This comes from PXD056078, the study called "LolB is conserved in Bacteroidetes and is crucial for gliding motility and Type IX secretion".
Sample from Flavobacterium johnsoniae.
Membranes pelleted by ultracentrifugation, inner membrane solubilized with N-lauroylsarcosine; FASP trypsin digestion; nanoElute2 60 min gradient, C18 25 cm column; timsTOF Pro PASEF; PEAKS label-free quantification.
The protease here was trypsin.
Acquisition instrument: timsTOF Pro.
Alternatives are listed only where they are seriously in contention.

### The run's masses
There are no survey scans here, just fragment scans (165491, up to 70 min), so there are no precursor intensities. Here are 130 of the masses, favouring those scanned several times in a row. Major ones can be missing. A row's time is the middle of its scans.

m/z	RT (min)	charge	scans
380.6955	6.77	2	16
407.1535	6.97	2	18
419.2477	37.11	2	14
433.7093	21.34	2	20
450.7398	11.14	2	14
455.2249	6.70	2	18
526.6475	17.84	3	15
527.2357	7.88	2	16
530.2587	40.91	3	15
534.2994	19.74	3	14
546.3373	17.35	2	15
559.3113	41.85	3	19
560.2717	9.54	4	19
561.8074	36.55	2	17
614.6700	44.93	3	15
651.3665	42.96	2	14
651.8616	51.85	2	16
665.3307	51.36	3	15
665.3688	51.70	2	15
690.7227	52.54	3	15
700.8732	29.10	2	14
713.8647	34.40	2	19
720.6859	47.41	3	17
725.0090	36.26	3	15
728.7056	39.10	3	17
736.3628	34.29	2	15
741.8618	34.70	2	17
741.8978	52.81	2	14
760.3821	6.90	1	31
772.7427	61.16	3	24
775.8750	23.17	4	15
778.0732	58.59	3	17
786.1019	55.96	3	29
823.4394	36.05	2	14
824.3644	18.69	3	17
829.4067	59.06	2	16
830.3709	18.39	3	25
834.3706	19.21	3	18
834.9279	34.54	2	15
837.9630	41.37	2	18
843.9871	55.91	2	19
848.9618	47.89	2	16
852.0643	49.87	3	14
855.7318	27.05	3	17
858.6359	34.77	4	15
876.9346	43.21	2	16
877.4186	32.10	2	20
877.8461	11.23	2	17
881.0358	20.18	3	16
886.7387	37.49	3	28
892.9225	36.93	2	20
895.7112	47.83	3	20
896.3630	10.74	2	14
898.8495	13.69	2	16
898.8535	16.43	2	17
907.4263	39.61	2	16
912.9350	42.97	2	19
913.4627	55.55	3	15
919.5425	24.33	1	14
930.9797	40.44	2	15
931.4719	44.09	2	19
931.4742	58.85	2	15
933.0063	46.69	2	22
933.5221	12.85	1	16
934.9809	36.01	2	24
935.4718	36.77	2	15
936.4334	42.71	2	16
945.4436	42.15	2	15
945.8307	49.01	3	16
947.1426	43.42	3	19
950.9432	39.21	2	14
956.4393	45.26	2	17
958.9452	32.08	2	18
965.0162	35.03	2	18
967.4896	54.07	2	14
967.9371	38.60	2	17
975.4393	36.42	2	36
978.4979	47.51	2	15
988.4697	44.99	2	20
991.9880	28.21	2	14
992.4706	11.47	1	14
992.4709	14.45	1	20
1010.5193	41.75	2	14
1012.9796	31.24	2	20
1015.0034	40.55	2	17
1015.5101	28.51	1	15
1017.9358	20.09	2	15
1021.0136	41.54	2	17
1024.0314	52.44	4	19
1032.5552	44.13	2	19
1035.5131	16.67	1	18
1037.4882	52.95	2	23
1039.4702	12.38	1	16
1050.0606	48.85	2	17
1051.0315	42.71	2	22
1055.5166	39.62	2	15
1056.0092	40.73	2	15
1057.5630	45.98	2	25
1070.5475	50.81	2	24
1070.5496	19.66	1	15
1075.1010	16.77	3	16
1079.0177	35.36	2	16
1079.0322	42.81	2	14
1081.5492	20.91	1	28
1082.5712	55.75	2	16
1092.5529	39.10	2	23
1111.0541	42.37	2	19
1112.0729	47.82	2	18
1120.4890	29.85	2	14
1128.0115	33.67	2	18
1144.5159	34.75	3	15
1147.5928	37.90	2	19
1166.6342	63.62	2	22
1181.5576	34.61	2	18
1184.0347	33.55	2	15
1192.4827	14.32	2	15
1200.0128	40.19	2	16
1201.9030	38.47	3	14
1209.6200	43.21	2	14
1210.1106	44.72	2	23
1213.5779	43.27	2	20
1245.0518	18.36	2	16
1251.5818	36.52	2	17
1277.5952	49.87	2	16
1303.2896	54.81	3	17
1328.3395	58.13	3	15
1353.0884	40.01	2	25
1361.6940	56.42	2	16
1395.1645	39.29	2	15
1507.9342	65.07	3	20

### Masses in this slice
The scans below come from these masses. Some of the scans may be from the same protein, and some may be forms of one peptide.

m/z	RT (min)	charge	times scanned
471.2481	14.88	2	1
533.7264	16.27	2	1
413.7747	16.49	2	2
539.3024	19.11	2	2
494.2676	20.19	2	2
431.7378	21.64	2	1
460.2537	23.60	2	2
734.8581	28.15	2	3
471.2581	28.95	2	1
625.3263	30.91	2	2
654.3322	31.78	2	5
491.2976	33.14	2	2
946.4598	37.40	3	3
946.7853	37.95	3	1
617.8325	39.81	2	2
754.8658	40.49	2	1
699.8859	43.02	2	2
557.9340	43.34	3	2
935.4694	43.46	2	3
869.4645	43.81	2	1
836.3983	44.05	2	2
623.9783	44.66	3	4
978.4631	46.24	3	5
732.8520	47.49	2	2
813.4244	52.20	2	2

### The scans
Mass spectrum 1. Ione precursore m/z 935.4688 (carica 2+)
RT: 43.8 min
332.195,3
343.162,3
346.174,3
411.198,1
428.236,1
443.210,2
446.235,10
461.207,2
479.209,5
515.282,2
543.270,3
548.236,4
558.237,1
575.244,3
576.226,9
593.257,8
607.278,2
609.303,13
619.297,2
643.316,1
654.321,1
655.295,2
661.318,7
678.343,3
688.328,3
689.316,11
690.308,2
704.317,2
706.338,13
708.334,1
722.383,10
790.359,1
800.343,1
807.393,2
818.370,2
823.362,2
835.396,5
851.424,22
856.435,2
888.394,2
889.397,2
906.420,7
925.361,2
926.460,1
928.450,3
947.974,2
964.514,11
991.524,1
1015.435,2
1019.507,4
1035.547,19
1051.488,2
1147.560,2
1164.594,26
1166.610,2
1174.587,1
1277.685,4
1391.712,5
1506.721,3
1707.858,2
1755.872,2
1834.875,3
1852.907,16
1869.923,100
Suggested sequence: YSLDNIEAIELYNGQK, confident, 99%
Protein: TonB-dependent receptor (Fjoh_1875, A5FIR8)
Assigned peaks: 332.195 (y3), 343.162 (int. LDN), 346.174 (b3-H2O), 446.235 (y4), 461.207 (b4-H2O), 479.209 (b4), 575.244 (b5-H2O), 576.226 (b5-NH3), 593.257 (b5), 609.303 (y5), 678.343 (a6), 688.328 (b6-H2O), 689.316 (b6-NH3), 706.338 (b6), 722.383 (y6), 807.393 (a7), 818.370 (b7-NH3), 835.396 (b7), 851.424 (y7), 888.394 (b8-H2O), 889.397 (b8-NH3), 906.420 (b8), 926.460 (precursor-H2O 2+), 964.514 (y8), 1019.507 (b9), 1035.547 (y9), 1147.560 (y10-NH3), 1164.594 (y10), 1277.685 (y11), 1391.712 (y12), 1506.721 (y13), 1869.923 (precursor)

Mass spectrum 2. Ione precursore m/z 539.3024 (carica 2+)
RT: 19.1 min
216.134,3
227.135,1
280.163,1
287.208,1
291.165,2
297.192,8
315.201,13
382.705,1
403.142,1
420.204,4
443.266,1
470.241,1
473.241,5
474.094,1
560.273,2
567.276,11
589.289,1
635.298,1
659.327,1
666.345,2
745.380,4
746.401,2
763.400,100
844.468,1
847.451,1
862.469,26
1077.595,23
Suggested sequence: SKVPVFESGK, confident, 99%
Protein: TonB-dependent receptor (Fjoh_1875, A5FIR8)
Assigned peaks: 216.134 (b2), 287.208 (a3), 291.165 (y3), 297.192 (b3-H2O), 315.201 (b3), 420.204 (y4), 443.266 (int. VPVF), 473.241 (int. PVFE), 560.273 (int. PVFES), 567.276 (y5), 666.345 (y6), 745.380 (y7-H2O), 763.400 (y7), 844.468 (y8-H2O), 862.469 (y8), 1077.595 (precursor)

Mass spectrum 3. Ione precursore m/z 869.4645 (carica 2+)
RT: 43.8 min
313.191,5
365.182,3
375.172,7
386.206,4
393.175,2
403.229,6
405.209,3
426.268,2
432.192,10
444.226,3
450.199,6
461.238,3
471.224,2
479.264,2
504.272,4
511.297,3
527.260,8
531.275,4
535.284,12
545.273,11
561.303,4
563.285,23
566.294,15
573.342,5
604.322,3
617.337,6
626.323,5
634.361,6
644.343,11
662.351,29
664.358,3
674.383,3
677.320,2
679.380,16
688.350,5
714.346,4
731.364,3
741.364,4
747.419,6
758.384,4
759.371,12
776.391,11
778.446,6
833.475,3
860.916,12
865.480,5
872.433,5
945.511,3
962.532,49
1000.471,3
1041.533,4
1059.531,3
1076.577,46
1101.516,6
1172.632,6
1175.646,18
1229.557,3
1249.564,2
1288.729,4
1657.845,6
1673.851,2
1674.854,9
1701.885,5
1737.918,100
Suggested sequence: TGSFGLVNPSVLYQQK, confident, 99%
Protein: TonB-dependent receptor (Fjoh_1875, A5FIR8)
Assigned peaks: 365.182 (a4), 386.206 (y3-NH3), 393.175 (b4), 403.229 (y3), 432.192 (b5-H2O), 450.199 (b5), 545.273 (b6-H2O), 563.285 (b6), 566.294 (y4), 634.361 (a7), 644.343 (b7-H2O), 662.351 (b7), 679.380 (y5), 758.384 (b8-H2O), 759.371 (b8-NH3), 776.391 (b8), 778.446 (y6), 865.480 (y7), 945.511 (y8-NH3), 962.532 (y8), 1041.533 (b11-H2O), 1076.577 (y9), 1172.632 (b12), 1175.646 (y10), 1288.729 (y11), 1737.918 (precursor)

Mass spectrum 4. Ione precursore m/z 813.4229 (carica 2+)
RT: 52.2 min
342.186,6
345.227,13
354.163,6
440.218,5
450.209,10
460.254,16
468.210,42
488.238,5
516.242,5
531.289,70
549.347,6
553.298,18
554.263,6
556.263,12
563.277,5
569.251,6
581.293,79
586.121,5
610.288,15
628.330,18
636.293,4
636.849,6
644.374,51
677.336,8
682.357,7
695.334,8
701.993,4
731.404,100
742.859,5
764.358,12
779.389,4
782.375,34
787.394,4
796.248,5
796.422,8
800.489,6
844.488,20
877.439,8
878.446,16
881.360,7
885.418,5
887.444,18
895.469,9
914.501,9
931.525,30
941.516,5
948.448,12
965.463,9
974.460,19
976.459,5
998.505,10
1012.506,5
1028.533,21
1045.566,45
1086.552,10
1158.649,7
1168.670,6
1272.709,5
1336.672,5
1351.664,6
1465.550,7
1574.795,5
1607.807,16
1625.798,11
Suggested sequence: [-17.0265]-QLENLNSLSIADAVR, confident, 99%
Protein: TonB-dependent receptor (Fjoh_1875, A5FIR8)
Assigned peaks: 345.227 (y3), 354.163 (b3), 440.218 (a4), 460.254 (y4), 468.210 (b4), 531.289 (y5), 553.298 (a5), 563.277 (b5-H2O), 581.293 (b5), 628.330 (y12-NH3 2+), 636.849 (y12 2+), 644.374 (y6), 677.336 (b6-H2O), 695.334 (b6), 731.404 (y7), 764.358 (b7-H2O), 782.375 (b7), 844.488 (y8), 877.439 (b8-H2O), 895.469 (b8), 914.501 (y9-NH3), 931.525 (y9), 965.463 (b9-NH3), 1028.533 (y10-NH3), 1045.566 (y10), 1158.649 (y11), 1272.709 (y12)

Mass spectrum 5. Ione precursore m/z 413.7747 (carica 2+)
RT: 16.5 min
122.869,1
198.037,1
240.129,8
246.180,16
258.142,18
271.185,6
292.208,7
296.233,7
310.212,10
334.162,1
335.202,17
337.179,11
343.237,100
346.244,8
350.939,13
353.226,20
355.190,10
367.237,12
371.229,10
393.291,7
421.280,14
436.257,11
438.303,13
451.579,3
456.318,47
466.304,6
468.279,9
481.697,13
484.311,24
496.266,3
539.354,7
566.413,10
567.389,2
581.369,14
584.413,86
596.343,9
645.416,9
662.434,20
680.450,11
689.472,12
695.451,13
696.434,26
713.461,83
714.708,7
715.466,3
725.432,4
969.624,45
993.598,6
Suggested sequence: IEKLPVK, confident, 98%
Protein: TonB-dependent receptor (Fjoh_1875, A5FIR8)
Assigned peaks: 246.180 (y2), 310.212 (int. LPV), 343.237 (y3), 371.229 (b3), 456.318 (y4), 466.304 (b4-H2O), 468.279 (int. EKLP), 484.311 (b4), 567.389 (y5-NH3), 581.369 (b5), 584.413 (y5), 662.434 (b6-H2O), 695.451 (y6-H2O), 696.434 (y6-NH3), 713.461 (y6)

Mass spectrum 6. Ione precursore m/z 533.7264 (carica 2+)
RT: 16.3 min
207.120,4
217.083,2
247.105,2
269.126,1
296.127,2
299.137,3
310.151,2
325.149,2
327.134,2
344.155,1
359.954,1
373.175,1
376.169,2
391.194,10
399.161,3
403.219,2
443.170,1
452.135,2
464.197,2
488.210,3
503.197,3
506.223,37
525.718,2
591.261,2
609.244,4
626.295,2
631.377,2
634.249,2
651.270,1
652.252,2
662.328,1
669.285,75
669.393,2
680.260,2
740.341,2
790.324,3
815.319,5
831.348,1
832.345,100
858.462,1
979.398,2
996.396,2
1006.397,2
Suggested sequence: AYYYDSER, confident, 99%
Protein: TonB-dependent receptor (Fjoh_1875, A5FIR8)
Assigned peaks: 217.083 (int. SE), 299.137 (int. YY-CO), 327.134 (int. YY), 391.194 (y3), 488.210 (y4-H2O), 506.223 (y4), 651.270 (y5-H2O), 652.252 (y5-NH3), 669.285 (y5), 815.319 (y6-NH3), 832.345 (y6)

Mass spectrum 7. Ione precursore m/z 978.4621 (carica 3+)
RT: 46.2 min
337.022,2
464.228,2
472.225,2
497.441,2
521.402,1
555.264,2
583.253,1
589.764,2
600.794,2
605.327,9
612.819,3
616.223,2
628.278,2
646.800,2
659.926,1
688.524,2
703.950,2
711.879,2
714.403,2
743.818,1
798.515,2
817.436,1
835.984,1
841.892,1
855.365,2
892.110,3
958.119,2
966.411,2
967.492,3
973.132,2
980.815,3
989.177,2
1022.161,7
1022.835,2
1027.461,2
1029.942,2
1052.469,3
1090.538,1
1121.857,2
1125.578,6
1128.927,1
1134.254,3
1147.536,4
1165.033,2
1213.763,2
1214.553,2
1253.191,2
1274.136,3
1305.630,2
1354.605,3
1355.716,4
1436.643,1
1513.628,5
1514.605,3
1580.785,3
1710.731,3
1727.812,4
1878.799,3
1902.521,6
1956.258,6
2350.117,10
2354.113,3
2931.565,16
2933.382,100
Suggested sequence: YYQQGDSQHVFC[+57.0215]PVVSASFQPFDVK, probable, 90%
Protein: TonB-dependent receptor (Fjoh_1875, A5FIR8)
Assigned peaks: 583.253 (b4), 605.327 (y5), 612.819 (y11 2+), 855.365 (b14 2+), 967.492 (y8), 1027.461 (b18 2+), 1125.578 (y10), 1147.536 (y20 2+), 1165.033 (b20 2+), 1513.628 (b12), 1580.785 (y14), 1727.812 (y15), 1878.799 (b16-NH3), 2933.382 (precursor)

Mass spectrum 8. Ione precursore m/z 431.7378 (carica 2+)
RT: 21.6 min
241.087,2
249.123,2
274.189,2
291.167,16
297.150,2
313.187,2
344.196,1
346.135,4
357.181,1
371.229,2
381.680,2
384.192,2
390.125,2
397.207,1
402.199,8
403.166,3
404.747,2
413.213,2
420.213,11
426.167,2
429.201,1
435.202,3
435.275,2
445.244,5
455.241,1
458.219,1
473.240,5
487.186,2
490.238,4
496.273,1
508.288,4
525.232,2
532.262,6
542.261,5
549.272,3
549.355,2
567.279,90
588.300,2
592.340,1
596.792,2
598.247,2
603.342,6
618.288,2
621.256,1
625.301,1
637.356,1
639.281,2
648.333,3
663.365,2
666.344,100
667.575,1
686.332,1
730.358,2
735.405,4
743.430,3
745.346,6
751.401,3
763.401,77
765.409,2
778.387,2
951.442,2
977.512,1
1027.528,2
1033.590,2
Relative to scan 2, the neutral mass is about 215.13 Da lighter. Shared peaks include scan 2's y3, y4, y5, y6 and y7.
Suggested sequence: VPVFESGK, confident, 99%
Protein: TonB-dependent receptor (Fjoh_1875, A5FIR8)
Assigned peaks: 291.167 (y3), 344.196 (int. PVF), 402.199 (y4-H2O), 420.213 (y4), 473.240 (int. PVFE), 549.272 (y5-H2O), 567.279 (y5), 648.333 (y6-H2O), 666.344 (y6), 763.401 (y7)

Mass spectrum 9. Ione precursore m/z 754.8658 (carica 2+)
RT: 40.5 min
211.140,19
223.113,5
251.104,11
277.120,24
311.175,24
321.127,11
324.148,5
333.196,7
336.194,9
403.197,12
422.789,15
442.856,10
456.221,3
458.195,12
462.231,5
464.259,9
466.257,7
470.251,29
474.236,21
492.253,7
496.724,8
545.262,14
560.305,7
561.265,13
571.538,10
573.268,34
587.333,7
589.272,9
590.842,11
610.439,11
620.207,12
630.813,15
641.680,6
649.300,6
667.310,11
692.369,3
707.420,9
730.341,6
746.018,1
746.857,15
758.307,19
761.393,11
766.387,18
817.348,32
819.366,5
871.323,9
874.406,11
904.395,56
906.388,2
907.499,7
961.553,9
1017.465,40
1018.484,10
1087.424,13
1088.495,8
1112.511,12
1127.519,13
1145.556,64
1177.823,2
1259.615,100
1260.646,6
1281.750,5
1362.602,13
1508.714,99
Suggested sequence: SYLGAISSEMHWK, possible, 50%; else SYLGALSSEMHWK, possible, 50%
These differ only by I and L, which have the same mass.
Protein: TonB-dependent receptor (Fjoh_1875, A5FIR8)
Assigned peaks, assuming the first: 223.113 (a2), 251.104 (b2), 333.196 (y2), 336.194 (a3), 403.197 (b4-H2O), 470.251 (y3), 474.236 (b5-H2O), 492.253 (b5), 573.268 (y10 2+), 587.333 (b6-H2O), 692.369 (b7), 730.341 (y5), 761.393 (b8-H2O), 904.395 (y7), 1017.465 (y8), 1127.519 (y10-H2O), 1145.556 (y10), 1362.602 (b12)

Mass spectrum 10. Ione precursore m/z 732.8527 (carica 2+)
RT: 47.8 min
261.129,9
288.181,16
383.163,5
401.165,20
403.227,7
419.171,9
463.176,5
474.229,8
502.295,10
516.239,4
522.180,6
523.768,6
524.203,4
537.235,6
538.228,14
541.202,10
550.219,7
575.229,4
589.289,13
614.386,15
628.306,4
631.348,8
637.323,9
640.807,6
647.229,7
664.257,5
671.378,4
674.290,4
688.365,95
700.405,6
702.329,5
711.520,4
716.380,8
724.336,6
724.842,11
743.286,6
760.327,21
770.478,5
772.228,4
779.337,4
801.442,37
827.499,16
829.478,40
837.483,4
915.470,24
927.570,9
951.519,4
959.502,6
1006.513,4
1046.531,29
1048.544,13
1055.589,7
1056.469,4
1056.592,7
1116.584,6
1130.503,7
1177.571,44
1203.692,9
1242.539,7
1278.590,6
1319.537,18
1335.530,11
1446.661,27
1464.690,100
Suggested sequence: WTMMNLGEVDIR, confident, 99%
Protein: TonB-dependent receptor (Fjoh_1875, A5FIR8)
Assigned peaks: 401.165 (b3-H2O), 403.227 (y3), 419.171 (b3), 502.295 (y4), 523.768 (y9 2+), 550.219 (b4), 589.289 (y10 2+), 631.348 (y5), 647.229 (b5-NH3), 664.257 (b5), 688.365 (y6), 724.336 (precursor-NH3 2+), 760.327 (b6-NH3), 801.442 (y7), 1046.531 (y9), 1177.571 (y10), 1464.690 (precursor)
Probable second peptide in the scan: IM[+15.9949]FEVGGVPLSVAK (2+, m/z 731.90): 261.129 (b2), 537.235 (b4), 614.386 (y6), 770.478 (y8), 827.499 (y9)

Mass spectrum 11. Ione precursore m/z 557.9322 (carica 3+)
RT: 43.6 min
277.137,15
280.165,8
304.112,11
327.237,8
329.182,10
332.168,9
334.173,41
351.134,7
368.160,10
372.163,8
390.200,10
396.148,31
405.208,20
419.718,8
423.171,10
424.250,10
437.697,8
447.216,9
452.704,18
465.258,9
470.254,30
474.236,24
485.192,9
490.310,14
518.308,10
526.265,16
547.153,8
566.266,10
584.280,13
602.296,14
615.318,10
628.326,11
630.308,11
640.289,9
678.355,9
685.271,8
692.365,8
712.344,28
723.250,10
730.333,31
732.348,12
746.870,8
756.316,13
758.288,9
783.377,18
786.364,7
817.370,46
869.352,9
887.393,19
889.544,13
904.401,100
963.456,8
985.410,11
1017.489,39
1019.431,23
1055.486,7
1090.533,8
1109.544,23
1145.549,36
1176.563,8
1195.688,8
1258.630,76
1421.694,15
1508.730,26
Suggested sequence: YSYLGAISSEMHWK, possible, 50%; else YSYLGALSSEMHWK, possible, 50%
These differ only by I and L, which have the same mass.
Protein: TonB-dependent receptor (Fjoh_1875, A5FIR8)
Assigned peaks, assuming the first: 329.182 (int. GAIS), 452.704 (y7 2+), 470.254 (y3), 566.266 (b5-H2O), 584.280 (b5), 730.333 (y5), 817.370 (y6), 904.401 (y7), 1017.489 (y8), 1145.549 (y10), 1258.630 (y11), 1421.694 (y12), 1508.730 (y13)

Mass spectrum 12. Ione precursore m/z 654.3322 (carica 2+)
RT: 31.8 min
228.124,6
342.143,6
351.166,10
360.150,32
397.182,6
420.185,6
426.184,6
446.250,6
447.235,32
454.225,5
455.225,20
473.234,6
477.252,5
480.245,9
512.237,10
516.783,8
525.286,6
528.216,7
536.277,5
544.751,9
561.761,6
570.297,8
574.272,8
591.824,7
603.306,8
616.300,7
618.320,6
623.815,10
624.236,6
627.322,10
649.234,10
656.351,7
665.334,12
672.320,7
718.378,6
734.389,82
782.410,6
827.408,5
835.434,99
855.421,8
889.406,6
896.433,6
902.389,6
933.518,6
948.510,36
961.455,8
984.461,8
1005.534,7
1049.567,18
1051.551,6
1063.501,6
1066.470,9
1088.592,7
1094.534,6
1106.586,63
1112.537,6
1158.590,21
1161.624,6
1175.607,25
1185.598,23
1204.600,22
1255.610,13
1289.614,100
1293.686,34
Suggested sequence: NSGTLTSSINWK, confident, 99%
Protein: TonB-dependent receptor (Fjoh_1875, A5FIR8)
Assigned peaks: 342.143 (b4-H2O), 360.150 (b4), 447.235 (y3), 455.225 (b5-H2O), 473.234 (b5), 525.286 (y9 2+), 574.272 (b6), 734.389 (y6), 835.434 (y7), 948.510 (y8), 1049.567 (y9), 1088.592 (y10-H2O), 1106.586 (y10), 1175.607 (y11-H2O)

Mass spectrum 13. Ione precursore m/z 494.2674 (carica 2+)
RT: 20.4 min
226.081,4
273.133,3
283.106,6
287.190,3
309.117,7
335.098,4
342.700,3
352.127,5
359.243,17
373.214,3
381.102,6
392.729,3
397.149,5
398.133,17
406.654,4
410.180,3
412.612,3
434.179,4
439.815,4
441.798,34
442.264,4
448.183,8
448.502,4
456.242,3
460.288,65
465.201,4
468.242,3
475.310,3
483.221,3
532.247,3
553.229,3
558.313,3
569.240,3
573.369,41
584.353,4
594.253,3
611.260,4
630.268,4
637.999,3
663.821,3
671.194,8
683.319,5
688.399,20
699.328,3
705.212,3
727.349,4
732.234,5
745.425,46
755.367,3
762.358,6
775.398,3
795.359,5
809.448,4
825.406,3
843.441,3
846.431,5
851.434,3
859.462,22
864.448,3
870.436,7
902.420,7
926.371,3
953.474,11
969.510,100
Suggested sequence: QNGDITALR, confident, 99%
Protein: TonB-dependent receptor (Fjoh_1875, A5FIR8)
Assigned peaks: 226.081 (b2-NH3), 283.106 (b3-NH3), 287.190 (y5 2+), 359.243 (y3), 373.214 (y7 2+), 397.149 (b4-H2O), 398.133 (b4-NH3), 460.288 (y4), 573.369 (y5), 688.399 (y6), 745.425 (y7), 859.462 (y8)

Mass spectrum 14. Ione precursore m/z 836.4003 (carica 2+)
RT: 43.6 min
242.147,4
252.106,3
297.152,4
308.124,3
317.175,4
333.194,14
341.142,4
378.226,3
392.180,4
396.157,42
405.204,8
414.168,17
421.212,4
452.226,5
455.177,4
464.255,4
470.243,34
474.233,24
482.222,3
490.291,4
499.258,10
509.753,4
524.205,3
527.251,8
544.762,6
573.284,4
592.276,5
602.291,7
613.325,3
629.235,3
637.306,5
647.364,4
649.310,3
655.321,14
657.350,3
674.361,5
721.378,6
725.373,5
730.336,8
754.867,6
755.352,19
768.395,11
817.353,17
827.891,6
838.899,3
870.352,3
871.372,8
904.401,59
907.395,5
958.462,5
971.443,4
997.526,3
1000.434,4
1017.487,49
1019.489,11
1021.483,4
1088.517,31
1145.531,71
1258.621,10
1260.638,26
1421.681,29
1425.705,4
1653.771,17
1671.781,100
Suggested sequence: YSYLGAISSEMHWK, possible, 50%; else YSYLGALSSEMHWK, possible, 50%
These differ only by I and L, which have the same mass.
Protein: TonB-dependent receptor (Fjoh_1875, A5FIR8)
Assigned peaks, assuming the first: 333.194 (y2), 396.157 (b3-H2O), 414.168 (b3), 421.212 (int. SYLG), 470.243 (y3), 499.258 (a4), 527.251 (b4), 544.762 (y9 2+), 573.284 (y10 2+), 637.306 (b6-H2O), 655.321 (b6), 730.336 (y5), 754.867 (y13 2+), 768.395 (b7), 817.353 (y6), 827.891 (precursor-NH3 2+), 904.401 (y7), 1017.487 (y8), 1088.517 (y9), 1145.531 (y10), 1258.621 (y11), 1421.681 (y12), 1671.781 (precursor)

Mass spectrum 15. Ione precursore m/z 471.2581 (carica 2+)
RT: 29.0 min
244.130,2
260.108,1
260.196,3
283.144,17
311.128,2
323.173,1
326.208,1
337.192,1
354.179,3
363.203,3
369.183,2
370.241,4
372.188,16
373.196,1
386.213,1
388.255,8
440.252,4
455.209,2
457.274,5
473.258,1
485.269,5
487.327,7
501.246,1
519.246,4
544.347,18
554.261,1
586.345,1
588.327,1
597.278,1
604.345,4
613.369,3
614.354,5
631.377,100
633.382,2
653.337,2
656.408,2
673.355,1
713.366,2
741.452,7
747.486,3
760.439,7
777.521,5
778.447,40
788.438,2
Suggested sequence: YFSGVQLK, confident, 99%
Protein: TonB-dependent receptor (Fjoh_1875, A5FIR8)
Assigned peaks: 244.130 (int. SGV), 260.196 (y2), 283.144 (a2), 372.188 (int. SGVQ), 388.255 (y3), 487.327 (y4), 544.347 (y5), 554.261 (b5), 613.369 (y6-H2O), 614.354 (y6-NH3), 631.377 (y6), 760.439 (y7-H2O), 778.447 (y7)

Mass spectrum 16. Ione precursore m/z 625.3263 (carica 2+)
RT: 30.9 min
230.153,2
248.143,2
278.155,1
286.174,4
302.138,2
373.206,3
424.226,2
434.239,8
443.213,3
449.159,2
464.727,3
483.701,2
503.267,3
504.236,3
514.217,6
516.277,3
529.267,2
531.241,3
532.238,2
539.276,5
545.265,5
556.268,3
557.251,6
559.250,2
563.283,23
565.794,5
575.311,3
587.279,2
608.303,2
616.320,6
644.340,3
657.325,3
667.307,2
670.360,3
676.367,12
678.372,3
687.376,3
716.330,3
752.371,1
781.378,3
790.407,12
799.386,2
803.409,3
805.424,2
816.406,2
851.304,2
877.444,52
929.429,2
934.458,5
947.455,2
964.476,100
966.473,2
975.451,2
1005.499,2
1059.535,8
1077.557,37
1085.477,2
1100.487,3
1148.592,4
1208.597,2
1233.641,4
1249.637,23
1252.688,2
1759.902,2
Suggested sequence: TALSSNIEWTK, confident, 99%
Protein: TonB-dependent receptor (Fjoh_1875, A5FIR8)
Assigned peaks: 230.153 (y2-H2O), 286.174 (b3), 373.206 (b4), 434.239 (y3), 539.276 (y9 2+), 545.265 (y4-H2O), 556.268 (b6-H2O), 557.251 (b6-NH3), 563.283 (y4), 565.794 (y10-H2O 2+), 616.320 (precursor-H2O 2+), 676.367 (y5), 687.376 (b7), 790.407 (y6), 799.386 (b8-NH3), 816.406 (b8), 877.444 (y7), 947.455 (y8-NH3), 964.476 (y8), 1059.535 (y9-H2O), 1077.557 (y9), 1148.592 (y10), 1249.637 (precursor)

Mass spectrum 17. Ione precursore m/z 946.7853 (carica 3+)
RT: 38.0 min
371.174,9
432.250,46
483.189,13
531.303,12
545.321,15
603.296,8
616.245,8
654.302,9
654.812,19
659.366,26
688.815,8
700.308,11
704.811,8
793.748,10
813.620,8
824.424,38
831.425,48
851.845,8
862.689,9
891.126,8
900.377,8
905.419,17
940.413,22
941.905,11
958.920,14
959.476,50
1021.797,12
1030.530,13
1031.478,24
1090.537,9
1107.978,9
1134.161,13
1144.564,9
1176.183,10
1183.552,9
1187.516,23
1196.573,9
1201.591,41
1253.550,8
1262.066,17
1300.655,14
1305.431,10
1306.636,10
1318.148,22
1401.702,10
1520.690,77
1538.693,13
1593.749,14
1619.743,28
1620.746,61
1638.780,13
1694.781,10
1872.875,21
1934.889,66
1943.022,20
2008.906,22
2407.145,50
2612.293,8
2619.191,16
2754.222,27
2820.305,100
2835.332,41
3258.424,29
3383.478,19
Suggested sequence: SLGSAHTAVFYDGMTVGNAQN[+0.9840]GQVDLGK, probable, 85%
Protein: TonB-dependent receptor (Fjoh_1875, A5FIR8)
Assigned peaks: 432.250 (y4), 483.189 (int. FYDG), 659.366 (y6), 824.424 (b9), 831.425 (y8), 959.476 (y9), 1030.530 (y10), 1144.564 (y11), 1183.552 (y12-H2O), 1201.591 (y12), 1300.655 (y13), 1401.702 (y14), 1520.690 (b15-H2O), 1538.693 (b15), 1619.743 (b16-H2O), 1694.781 (b17), 2407.145 (b24)

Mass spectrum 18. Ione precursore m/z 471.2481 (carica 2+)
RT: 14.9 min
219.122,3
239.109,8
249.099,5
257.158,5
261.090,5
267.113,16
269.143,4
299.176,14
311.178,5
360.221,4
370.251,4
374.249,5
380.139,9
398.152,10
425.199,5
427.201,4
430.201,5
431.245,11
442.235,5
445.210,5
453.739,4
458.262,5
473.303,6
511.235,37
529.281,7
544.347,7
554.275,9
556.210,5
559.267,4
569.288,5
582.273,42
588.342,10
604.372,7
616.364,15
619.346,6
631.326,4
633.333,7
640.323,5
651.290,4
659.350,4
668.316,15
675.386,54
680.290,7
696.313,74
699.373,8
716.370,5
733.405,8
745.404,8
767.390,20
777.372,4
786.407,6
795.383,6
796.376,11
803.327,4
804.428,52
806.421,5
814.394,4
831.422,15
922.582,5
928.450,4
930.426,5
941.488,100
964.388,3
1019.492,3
Suggested sequence: HEMLANVK, confident, 99%
Protein: TonB-dependent receptor (Fjoh_1875, A5FIR8)
Assigned peaks: 249.099 (b2-H2O), 261.090 (int. EM), 267.113 (b2), 360.221 (y3), 380.139 (b3-H2O), 398.152 (b3), 445.210 (int. EMLA), 511.235 (b4), 544.347 (y5), 554.275 (a5), 582.273 (b5), 668.316 (a6), 675.386 (y6), 696.313 (b6), 767.390 (a7), 777.372 (b7-H2O), 786.407 (y7-H2O), 795.383 (b7), 804.428 (y7), 941.488 (precursor)

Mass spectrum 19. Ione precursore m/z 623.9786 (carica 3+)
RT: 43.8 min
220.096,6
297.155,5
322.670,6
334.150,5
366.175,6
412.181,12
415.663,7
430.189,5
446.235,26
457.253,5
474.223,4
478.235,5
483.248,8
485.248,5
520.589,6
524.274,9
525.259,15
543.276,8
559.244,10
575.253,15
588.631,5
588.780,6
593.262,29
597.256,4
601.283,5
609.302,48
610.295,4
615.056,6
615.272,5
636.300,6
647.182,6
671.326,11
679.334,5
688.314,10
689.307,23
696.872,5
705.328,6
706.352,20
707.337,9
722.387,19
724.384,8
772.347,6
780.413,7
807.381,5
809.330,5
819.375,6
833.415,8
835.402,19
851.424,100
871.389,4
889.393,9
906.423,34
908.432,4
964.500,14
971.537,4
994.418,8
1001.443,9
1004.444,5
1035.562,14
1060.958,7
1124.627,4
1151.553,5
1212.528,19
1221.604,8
Same neutral mass as scan 1, at another charge and at about the same time. The peaks in common include scan 1's b6, b8, y4, y5, y6, y7, y8 and y9.
Suggested sequence: YSLDNIEAIELYNGQK, confident, 99%
Protein: TonB-dependent receptor (Fjoh_1875, A5FIR8)
Assigned peaks: 446.235 (y4), 575.253 (b5-H2O), 593.262 (b5), 609.302 (y5), 689.307 (b6-NH3), 706.352 (b6), 722.387 (y6), 833.415 (y7-H2O), 851.424 (y7), 889.393 (b8-NH3), 906.423 (b8), 964.500 (y8), 1035.562 (y9)

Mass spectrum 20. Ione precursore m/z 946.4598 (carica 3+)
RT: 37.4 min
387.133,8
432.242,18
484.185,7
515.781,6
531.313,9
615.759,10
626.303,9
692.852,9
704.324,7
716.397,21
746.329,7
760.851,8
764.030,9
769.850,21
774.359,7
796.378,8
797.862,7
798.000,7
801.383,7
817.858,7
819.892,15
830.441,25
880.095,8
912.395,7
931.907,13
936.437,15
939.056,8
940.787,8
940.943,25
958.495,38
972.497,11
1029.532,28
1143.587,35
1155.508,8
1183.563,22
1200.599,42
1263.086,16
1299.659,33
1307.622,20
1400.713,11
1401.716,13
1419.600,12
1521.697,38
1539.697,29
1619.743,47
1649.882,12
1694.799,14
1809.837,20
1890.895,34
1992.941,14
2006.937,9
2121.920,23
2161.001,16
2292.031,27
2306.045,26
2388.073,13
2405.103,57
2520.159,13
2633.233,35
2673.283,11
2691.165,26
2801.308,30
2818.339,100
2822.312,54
Compared with scan 17, the neutral mass is about 0.98 Da lighter. Shared peaks include scan 17's b17 and y4. Shifted by that mass: scan 17's y8 to 830.441, y9 to 958.495, y10 to 1029.532, y11 to 1143.587, y12 to 1200.599.
Suggested sequence: SLGSAHTAVFYDGMTVGNAQNGQVDLGK, probable, 90%
Protein: TonB-dependent receptor (Fjoh_1875, A5FIR8)
Assigned peaks: 432.242 (y4), 531.313 (y5), 716.397 (y7), 760.851 (b15-H2O 2+), 769.850 (b15 2+), 830.441 (y8), 931.907 (b19-NH3 2+), 940.787 (precursor-NH3 3+), 958.495 (y9), 1029.532 (y10), 1143.587 (y11), 1183.563 (y12-NH3), 1200.599 (y12), 1299.659 (y13), 1400.713 (y14), 1401.716 (y14 M+1), 1619.743 (b16-H2O), 1694.799 (b17), 2161.001 (b22-H2O), 2388.073 (b24-H2O), 2405.103 (y23-NH3), 2673.283 (b27-H2O)

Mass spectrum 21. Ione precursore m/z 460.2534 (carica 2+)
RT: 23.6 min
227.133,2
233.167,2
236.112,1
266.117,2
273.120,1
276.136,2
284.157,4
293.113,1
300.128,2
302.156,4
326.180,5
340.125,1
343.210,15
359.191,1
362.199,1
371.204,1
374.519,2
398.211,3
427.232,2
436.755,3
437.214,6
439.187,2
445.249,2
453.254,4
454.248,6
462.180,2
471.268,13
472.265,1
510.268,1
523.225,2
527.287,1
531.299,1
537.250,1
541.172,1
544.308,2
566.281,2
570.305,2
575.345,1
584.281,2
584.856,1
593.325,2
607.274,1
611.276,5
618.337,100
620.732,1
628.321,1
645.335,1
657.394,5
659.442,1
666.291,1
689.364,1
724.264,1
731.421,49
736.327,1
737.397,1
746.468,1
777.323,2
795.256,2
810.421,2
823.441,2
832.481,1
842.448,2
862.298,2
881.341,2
Suggested sequence: STIFQPAR, confident, 99%
Protein: TonB-dependent receptor (Fjoh_1875, A5FIR8)
Assigned peaks: 276.136 (int. FQ), 326.180 (y3-NH3), 343.210 (y3), 453.254 (y4-H2O), 471.268 (y4), 618.337 (y5), 731.421 (y6)

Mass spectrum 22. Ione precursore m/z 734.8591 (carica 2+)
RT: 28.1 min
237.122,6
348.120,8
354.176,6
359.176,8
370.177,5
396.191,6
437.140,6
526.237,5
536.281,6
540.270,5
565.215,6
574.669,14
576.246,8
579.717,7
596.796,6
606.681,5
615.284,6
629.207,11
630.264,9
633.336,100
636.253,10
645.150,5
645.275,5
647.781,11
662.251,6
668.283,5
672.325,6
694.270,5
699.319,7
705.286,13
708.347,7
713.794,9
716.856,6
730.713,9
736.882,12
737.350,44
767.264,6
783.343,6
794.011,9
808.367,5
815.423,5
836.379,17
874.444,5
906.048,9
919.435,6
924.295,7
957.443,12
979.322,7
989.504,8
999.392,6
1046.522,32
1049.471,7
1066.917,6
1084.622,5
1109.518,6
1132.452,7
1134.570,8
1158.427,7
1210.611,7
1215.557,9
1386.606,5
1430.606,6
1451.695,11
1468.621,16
Suggested sequence: GTTYGDQIPYTPR, probable, 90%
Protein: TonB-dependent receptor (Fjoh_1875, A5FIR8)
Assigned peaks: 536.281 (y4), 633.336 (y5), 705.286 (b7-H2O), 836.379 (b8), 989.504 (y8), 1046.522 (y9)

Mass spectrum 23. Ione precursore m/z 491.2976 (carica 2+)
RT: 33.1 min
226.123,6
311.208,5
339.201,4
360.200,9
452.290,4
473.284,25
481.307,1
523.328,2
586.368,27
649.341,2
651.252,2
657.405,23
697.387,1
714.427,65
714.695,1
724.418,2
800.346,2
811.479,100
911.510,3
Suggested sequence: GLPGAILANR, confident, 99%
Protein: TonB-dependent receptor (Fjoh_1875, A5FIR8)
Assigned peaks: 339.201 (int. LPGA), 360.200 (y3), 452.290 (int. PGAIL), 473.284 (y4), 523.328 (int. PGAILA), 586.368 (y5), 657.405 (y6), 714.427 (y7), 811.479 (y8)

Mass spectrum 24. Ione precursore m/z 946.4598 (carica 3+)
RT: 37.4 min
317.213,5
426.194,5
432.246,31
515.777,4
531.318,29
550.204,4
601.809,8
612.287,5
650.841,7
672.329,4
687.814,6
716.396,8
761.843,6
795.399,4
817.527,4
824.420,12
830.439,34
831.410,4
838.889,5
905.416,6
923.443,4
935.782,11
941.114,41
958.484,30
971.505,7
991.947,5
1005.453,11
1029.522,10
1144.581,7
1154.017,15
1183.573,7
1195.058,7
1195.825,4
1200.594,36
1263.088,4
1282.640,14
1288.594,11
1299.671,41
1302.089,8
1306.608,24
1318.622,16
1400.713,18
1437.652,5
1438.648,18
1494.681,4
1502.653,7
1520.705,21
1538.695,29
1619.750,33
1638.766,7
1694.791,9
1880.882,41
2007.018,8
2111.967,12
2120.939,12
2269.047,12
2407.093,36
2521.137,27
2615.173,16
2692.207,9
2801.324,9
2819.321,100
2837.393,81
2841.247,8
Same precursor as scan 20 and at about the same time. Recurring here: that scan's y5, y7, y8, y9, y10, y12, y13 and y14.
Suggested sequence: SLGSAHTAVFYDGMTVGNAQNGQVDLGK, confident, 99%
Protein: TonB-dependent receptor (Fjoh_1875, A5FIR8)
Assigned peaks: 317.213 (y3), 432.246 (y4), 531.318 (y5), 716.396 (y7), 824.420 (b9), 830.439 (y8), 838.889 (b17-H2O 2+), 958.484 (y9), 971.505 (b10), 1029.522 (y10), 1154.017 (b23 2+), 1183.573 (y12-NH3), 1195.058 (b24-NH3 2+), 1200.594 (y12), 1282.640 (y13-NH3), 1288.594 (b13-H2O), 1299.671 (y13), 1306.608 (b13), 1400.713 (y14), 1437.652 (b14), 1520.705 (b15-H2O), 1538.695 (b15), 1619.750 (b16-H2O), 1694.791 (b17), 2521.137 (b25)

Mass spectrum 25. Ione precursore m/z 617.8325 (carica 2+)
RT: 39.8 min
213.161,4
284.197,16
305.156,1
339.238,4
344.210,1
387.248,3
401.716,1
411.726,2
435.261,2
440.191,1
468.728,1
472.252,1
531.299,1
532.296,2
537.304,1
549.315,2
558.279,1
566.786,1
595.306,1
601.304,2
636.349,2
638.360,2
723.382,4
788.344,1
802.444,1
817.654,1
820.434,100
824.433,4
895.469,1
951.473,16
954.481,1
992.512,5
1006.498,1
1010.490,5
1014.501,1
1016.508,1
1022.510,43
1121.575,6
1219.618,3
Suggested sequence: IVAMPSSNLFR, confident, 99%
Protein: TonB-dependent receptor (Fjoh_1875, A5FIR8)
Assigned peaks: 213.161 (b2), 284.197 (b3), 401.716 (y7-H2O 2+), 532.296 (y4-NH3), 549.315 (y4), 636.349 (y5), 723.382 (y6), 820.434 (y7), 895.469 (b9-H2O), 951.473 (y8), 1022.510 (y9), 1121.575 (y10)

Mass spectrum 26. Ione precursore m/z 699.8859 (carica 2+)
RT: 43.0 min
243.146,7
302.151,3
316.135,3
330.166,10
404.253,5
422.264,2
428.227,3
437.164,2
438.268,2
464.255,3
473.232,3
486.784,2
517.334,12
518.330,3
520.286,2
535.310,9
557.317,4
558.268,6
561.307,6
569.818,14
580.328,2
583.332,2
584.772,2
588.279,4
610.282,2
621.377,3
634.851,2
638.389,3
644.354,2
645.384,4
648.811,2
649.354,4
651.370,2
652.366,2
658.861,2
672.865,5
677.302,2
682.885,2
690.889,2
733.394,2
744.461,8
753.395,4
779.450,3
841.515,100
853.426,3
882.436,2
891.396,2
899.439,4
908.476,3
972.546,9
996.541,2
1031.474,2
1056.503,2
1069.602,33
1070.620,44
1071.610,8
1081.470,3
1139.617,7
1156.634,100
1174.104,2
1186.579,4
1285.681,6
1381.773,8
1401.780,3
Suggested sequence: IESPMPVQILSGK, confident, 99%
Protein: TonB-dependent receptor (Fjoh_1875, A5FIR8)
Assigned peaks: 316.135 (int. SPM), 330.166 (b3), 404.253 (y4), 438.268 (int. PVQI), 486.784 (y9 2+), 517.334 (y5), 535.310 (y10 2+), 558.268 (b5), 569.818 (y11-H2O 2+), 638.389 (int. PVQILS), 645.384 (y6), 690.889 (precursor-H2O 2+), 744.461 (y7), 841.515 (y8), 882.436 (b8), 972.546 (y9), 1069.602 (y10), 1139.617 (y11-NH3), 1156.634 (y11), 1285.681 (y12)

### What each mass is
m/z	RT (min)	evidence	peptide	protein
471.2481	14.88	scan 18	HEMLANVK	TonB-dependent receptor (A5FIR8)
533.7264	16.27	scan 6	AYYYDSER	TonB-dependent receptor (A5FIR8)
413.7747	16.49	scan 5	IEKLPVK	TonB-dependent receptor (A5FIR8)
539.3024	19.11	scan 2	SKVPVFESGK	TonB-dependent receptor (A5FIR8)
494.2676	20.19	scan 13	QNGDITALR	TonB-dependent receptor (A5FIR8)
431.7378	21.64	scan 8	VPVFESGK	TonB-dependent receptor (A5FIR8)
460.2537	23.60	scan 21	STIFQPAR	TonB-dependent receptor (A5FIR8)
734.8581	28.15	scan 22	GTTYGDQIPYTPR	TonB-dependent receptor (A5FIR8)
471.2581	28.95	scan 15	YFSGVQLK	TonB-dependent receptor (A5FIR8)
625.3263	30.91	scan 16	TALSSNIEWTK	TonB-dependent receptor (A5FIR8)
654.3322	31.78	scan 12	NSGTLTSSINWK	TonB-dependent receptor (A5FIR8)
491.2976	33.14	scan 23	GLPGAILANR	TonB-dependent receptor (A5FIR8)
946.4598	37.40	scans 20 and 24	SLGSAHTAVFYDGMTVGNAQNGQVDLGK	TonB-dependent receptor (A5FIR8)
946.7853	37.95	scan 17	SLGSAHTAVFYDGMTVGNAQN[+0.9840]GQVDLGK	TonB-dependent receptor (A5FIR8)
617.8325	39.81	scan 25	IVAMPSSNLFR	TonB-dependent receptor (A5FIR8)
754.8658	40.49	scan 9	SYLGAISSEMHWK (I or L uncertain)	TonB-dependent receptor (A5FIR8)
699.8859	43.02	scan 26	IESPMPVQILSGK	TonB-dependent receptor (A5FIR8)
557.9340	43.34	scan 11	YSYLGAISSEMHWK (I or L uncertain)	TonB-dependent receptor (A5FIR8)
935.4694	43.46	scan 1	YSLDNIEAIELYNGQK	TonB-dependent receptor (A5FIR8)
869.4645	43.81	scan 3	TGSFGLVNPSVLYQQK	TonB-dependent receptor (A5FIR8)
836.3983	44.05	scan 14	YSYLGAISSEMHWK (I or L uncertain)	TonB-dependent receptor (A5FIR8)
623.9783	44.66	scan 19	YSLDNIEAIELYNGQK	TonB-dependent receptor (A5FIR8)
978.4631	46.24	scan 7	YYQQGDSQHVFC[+57.0215]PVVSASFQPFDVK	TonB-dependent receptor (A5FIR8)
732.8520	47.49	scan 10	WTMMNLGEVDIR	TonB-dependent receptor (A5FIR8)
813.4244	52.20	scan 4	[-17.0265]-QLENLNSLSIADAVR	TonB-dependent receptor (A5FIR8)

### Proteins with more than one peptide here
- Scans 1, 2, 3, 4, 5, 6, 7, 8, 9, 10, 11, 12, 13, 14, 15, 16, 17, 18, 19, 20, 21, 22, 23, 24, 25 and 26: 22 peptides of TonB-dependent receptor (Fjoh_1875, A5FIR8). These scans cover residues 61-96, 111-162, 174-183, 193-208, 213-223, 245-253, 272-289, 315-322, 391-404, 423-447, 517-539, 575-599 and 641-647 of its 681 residues.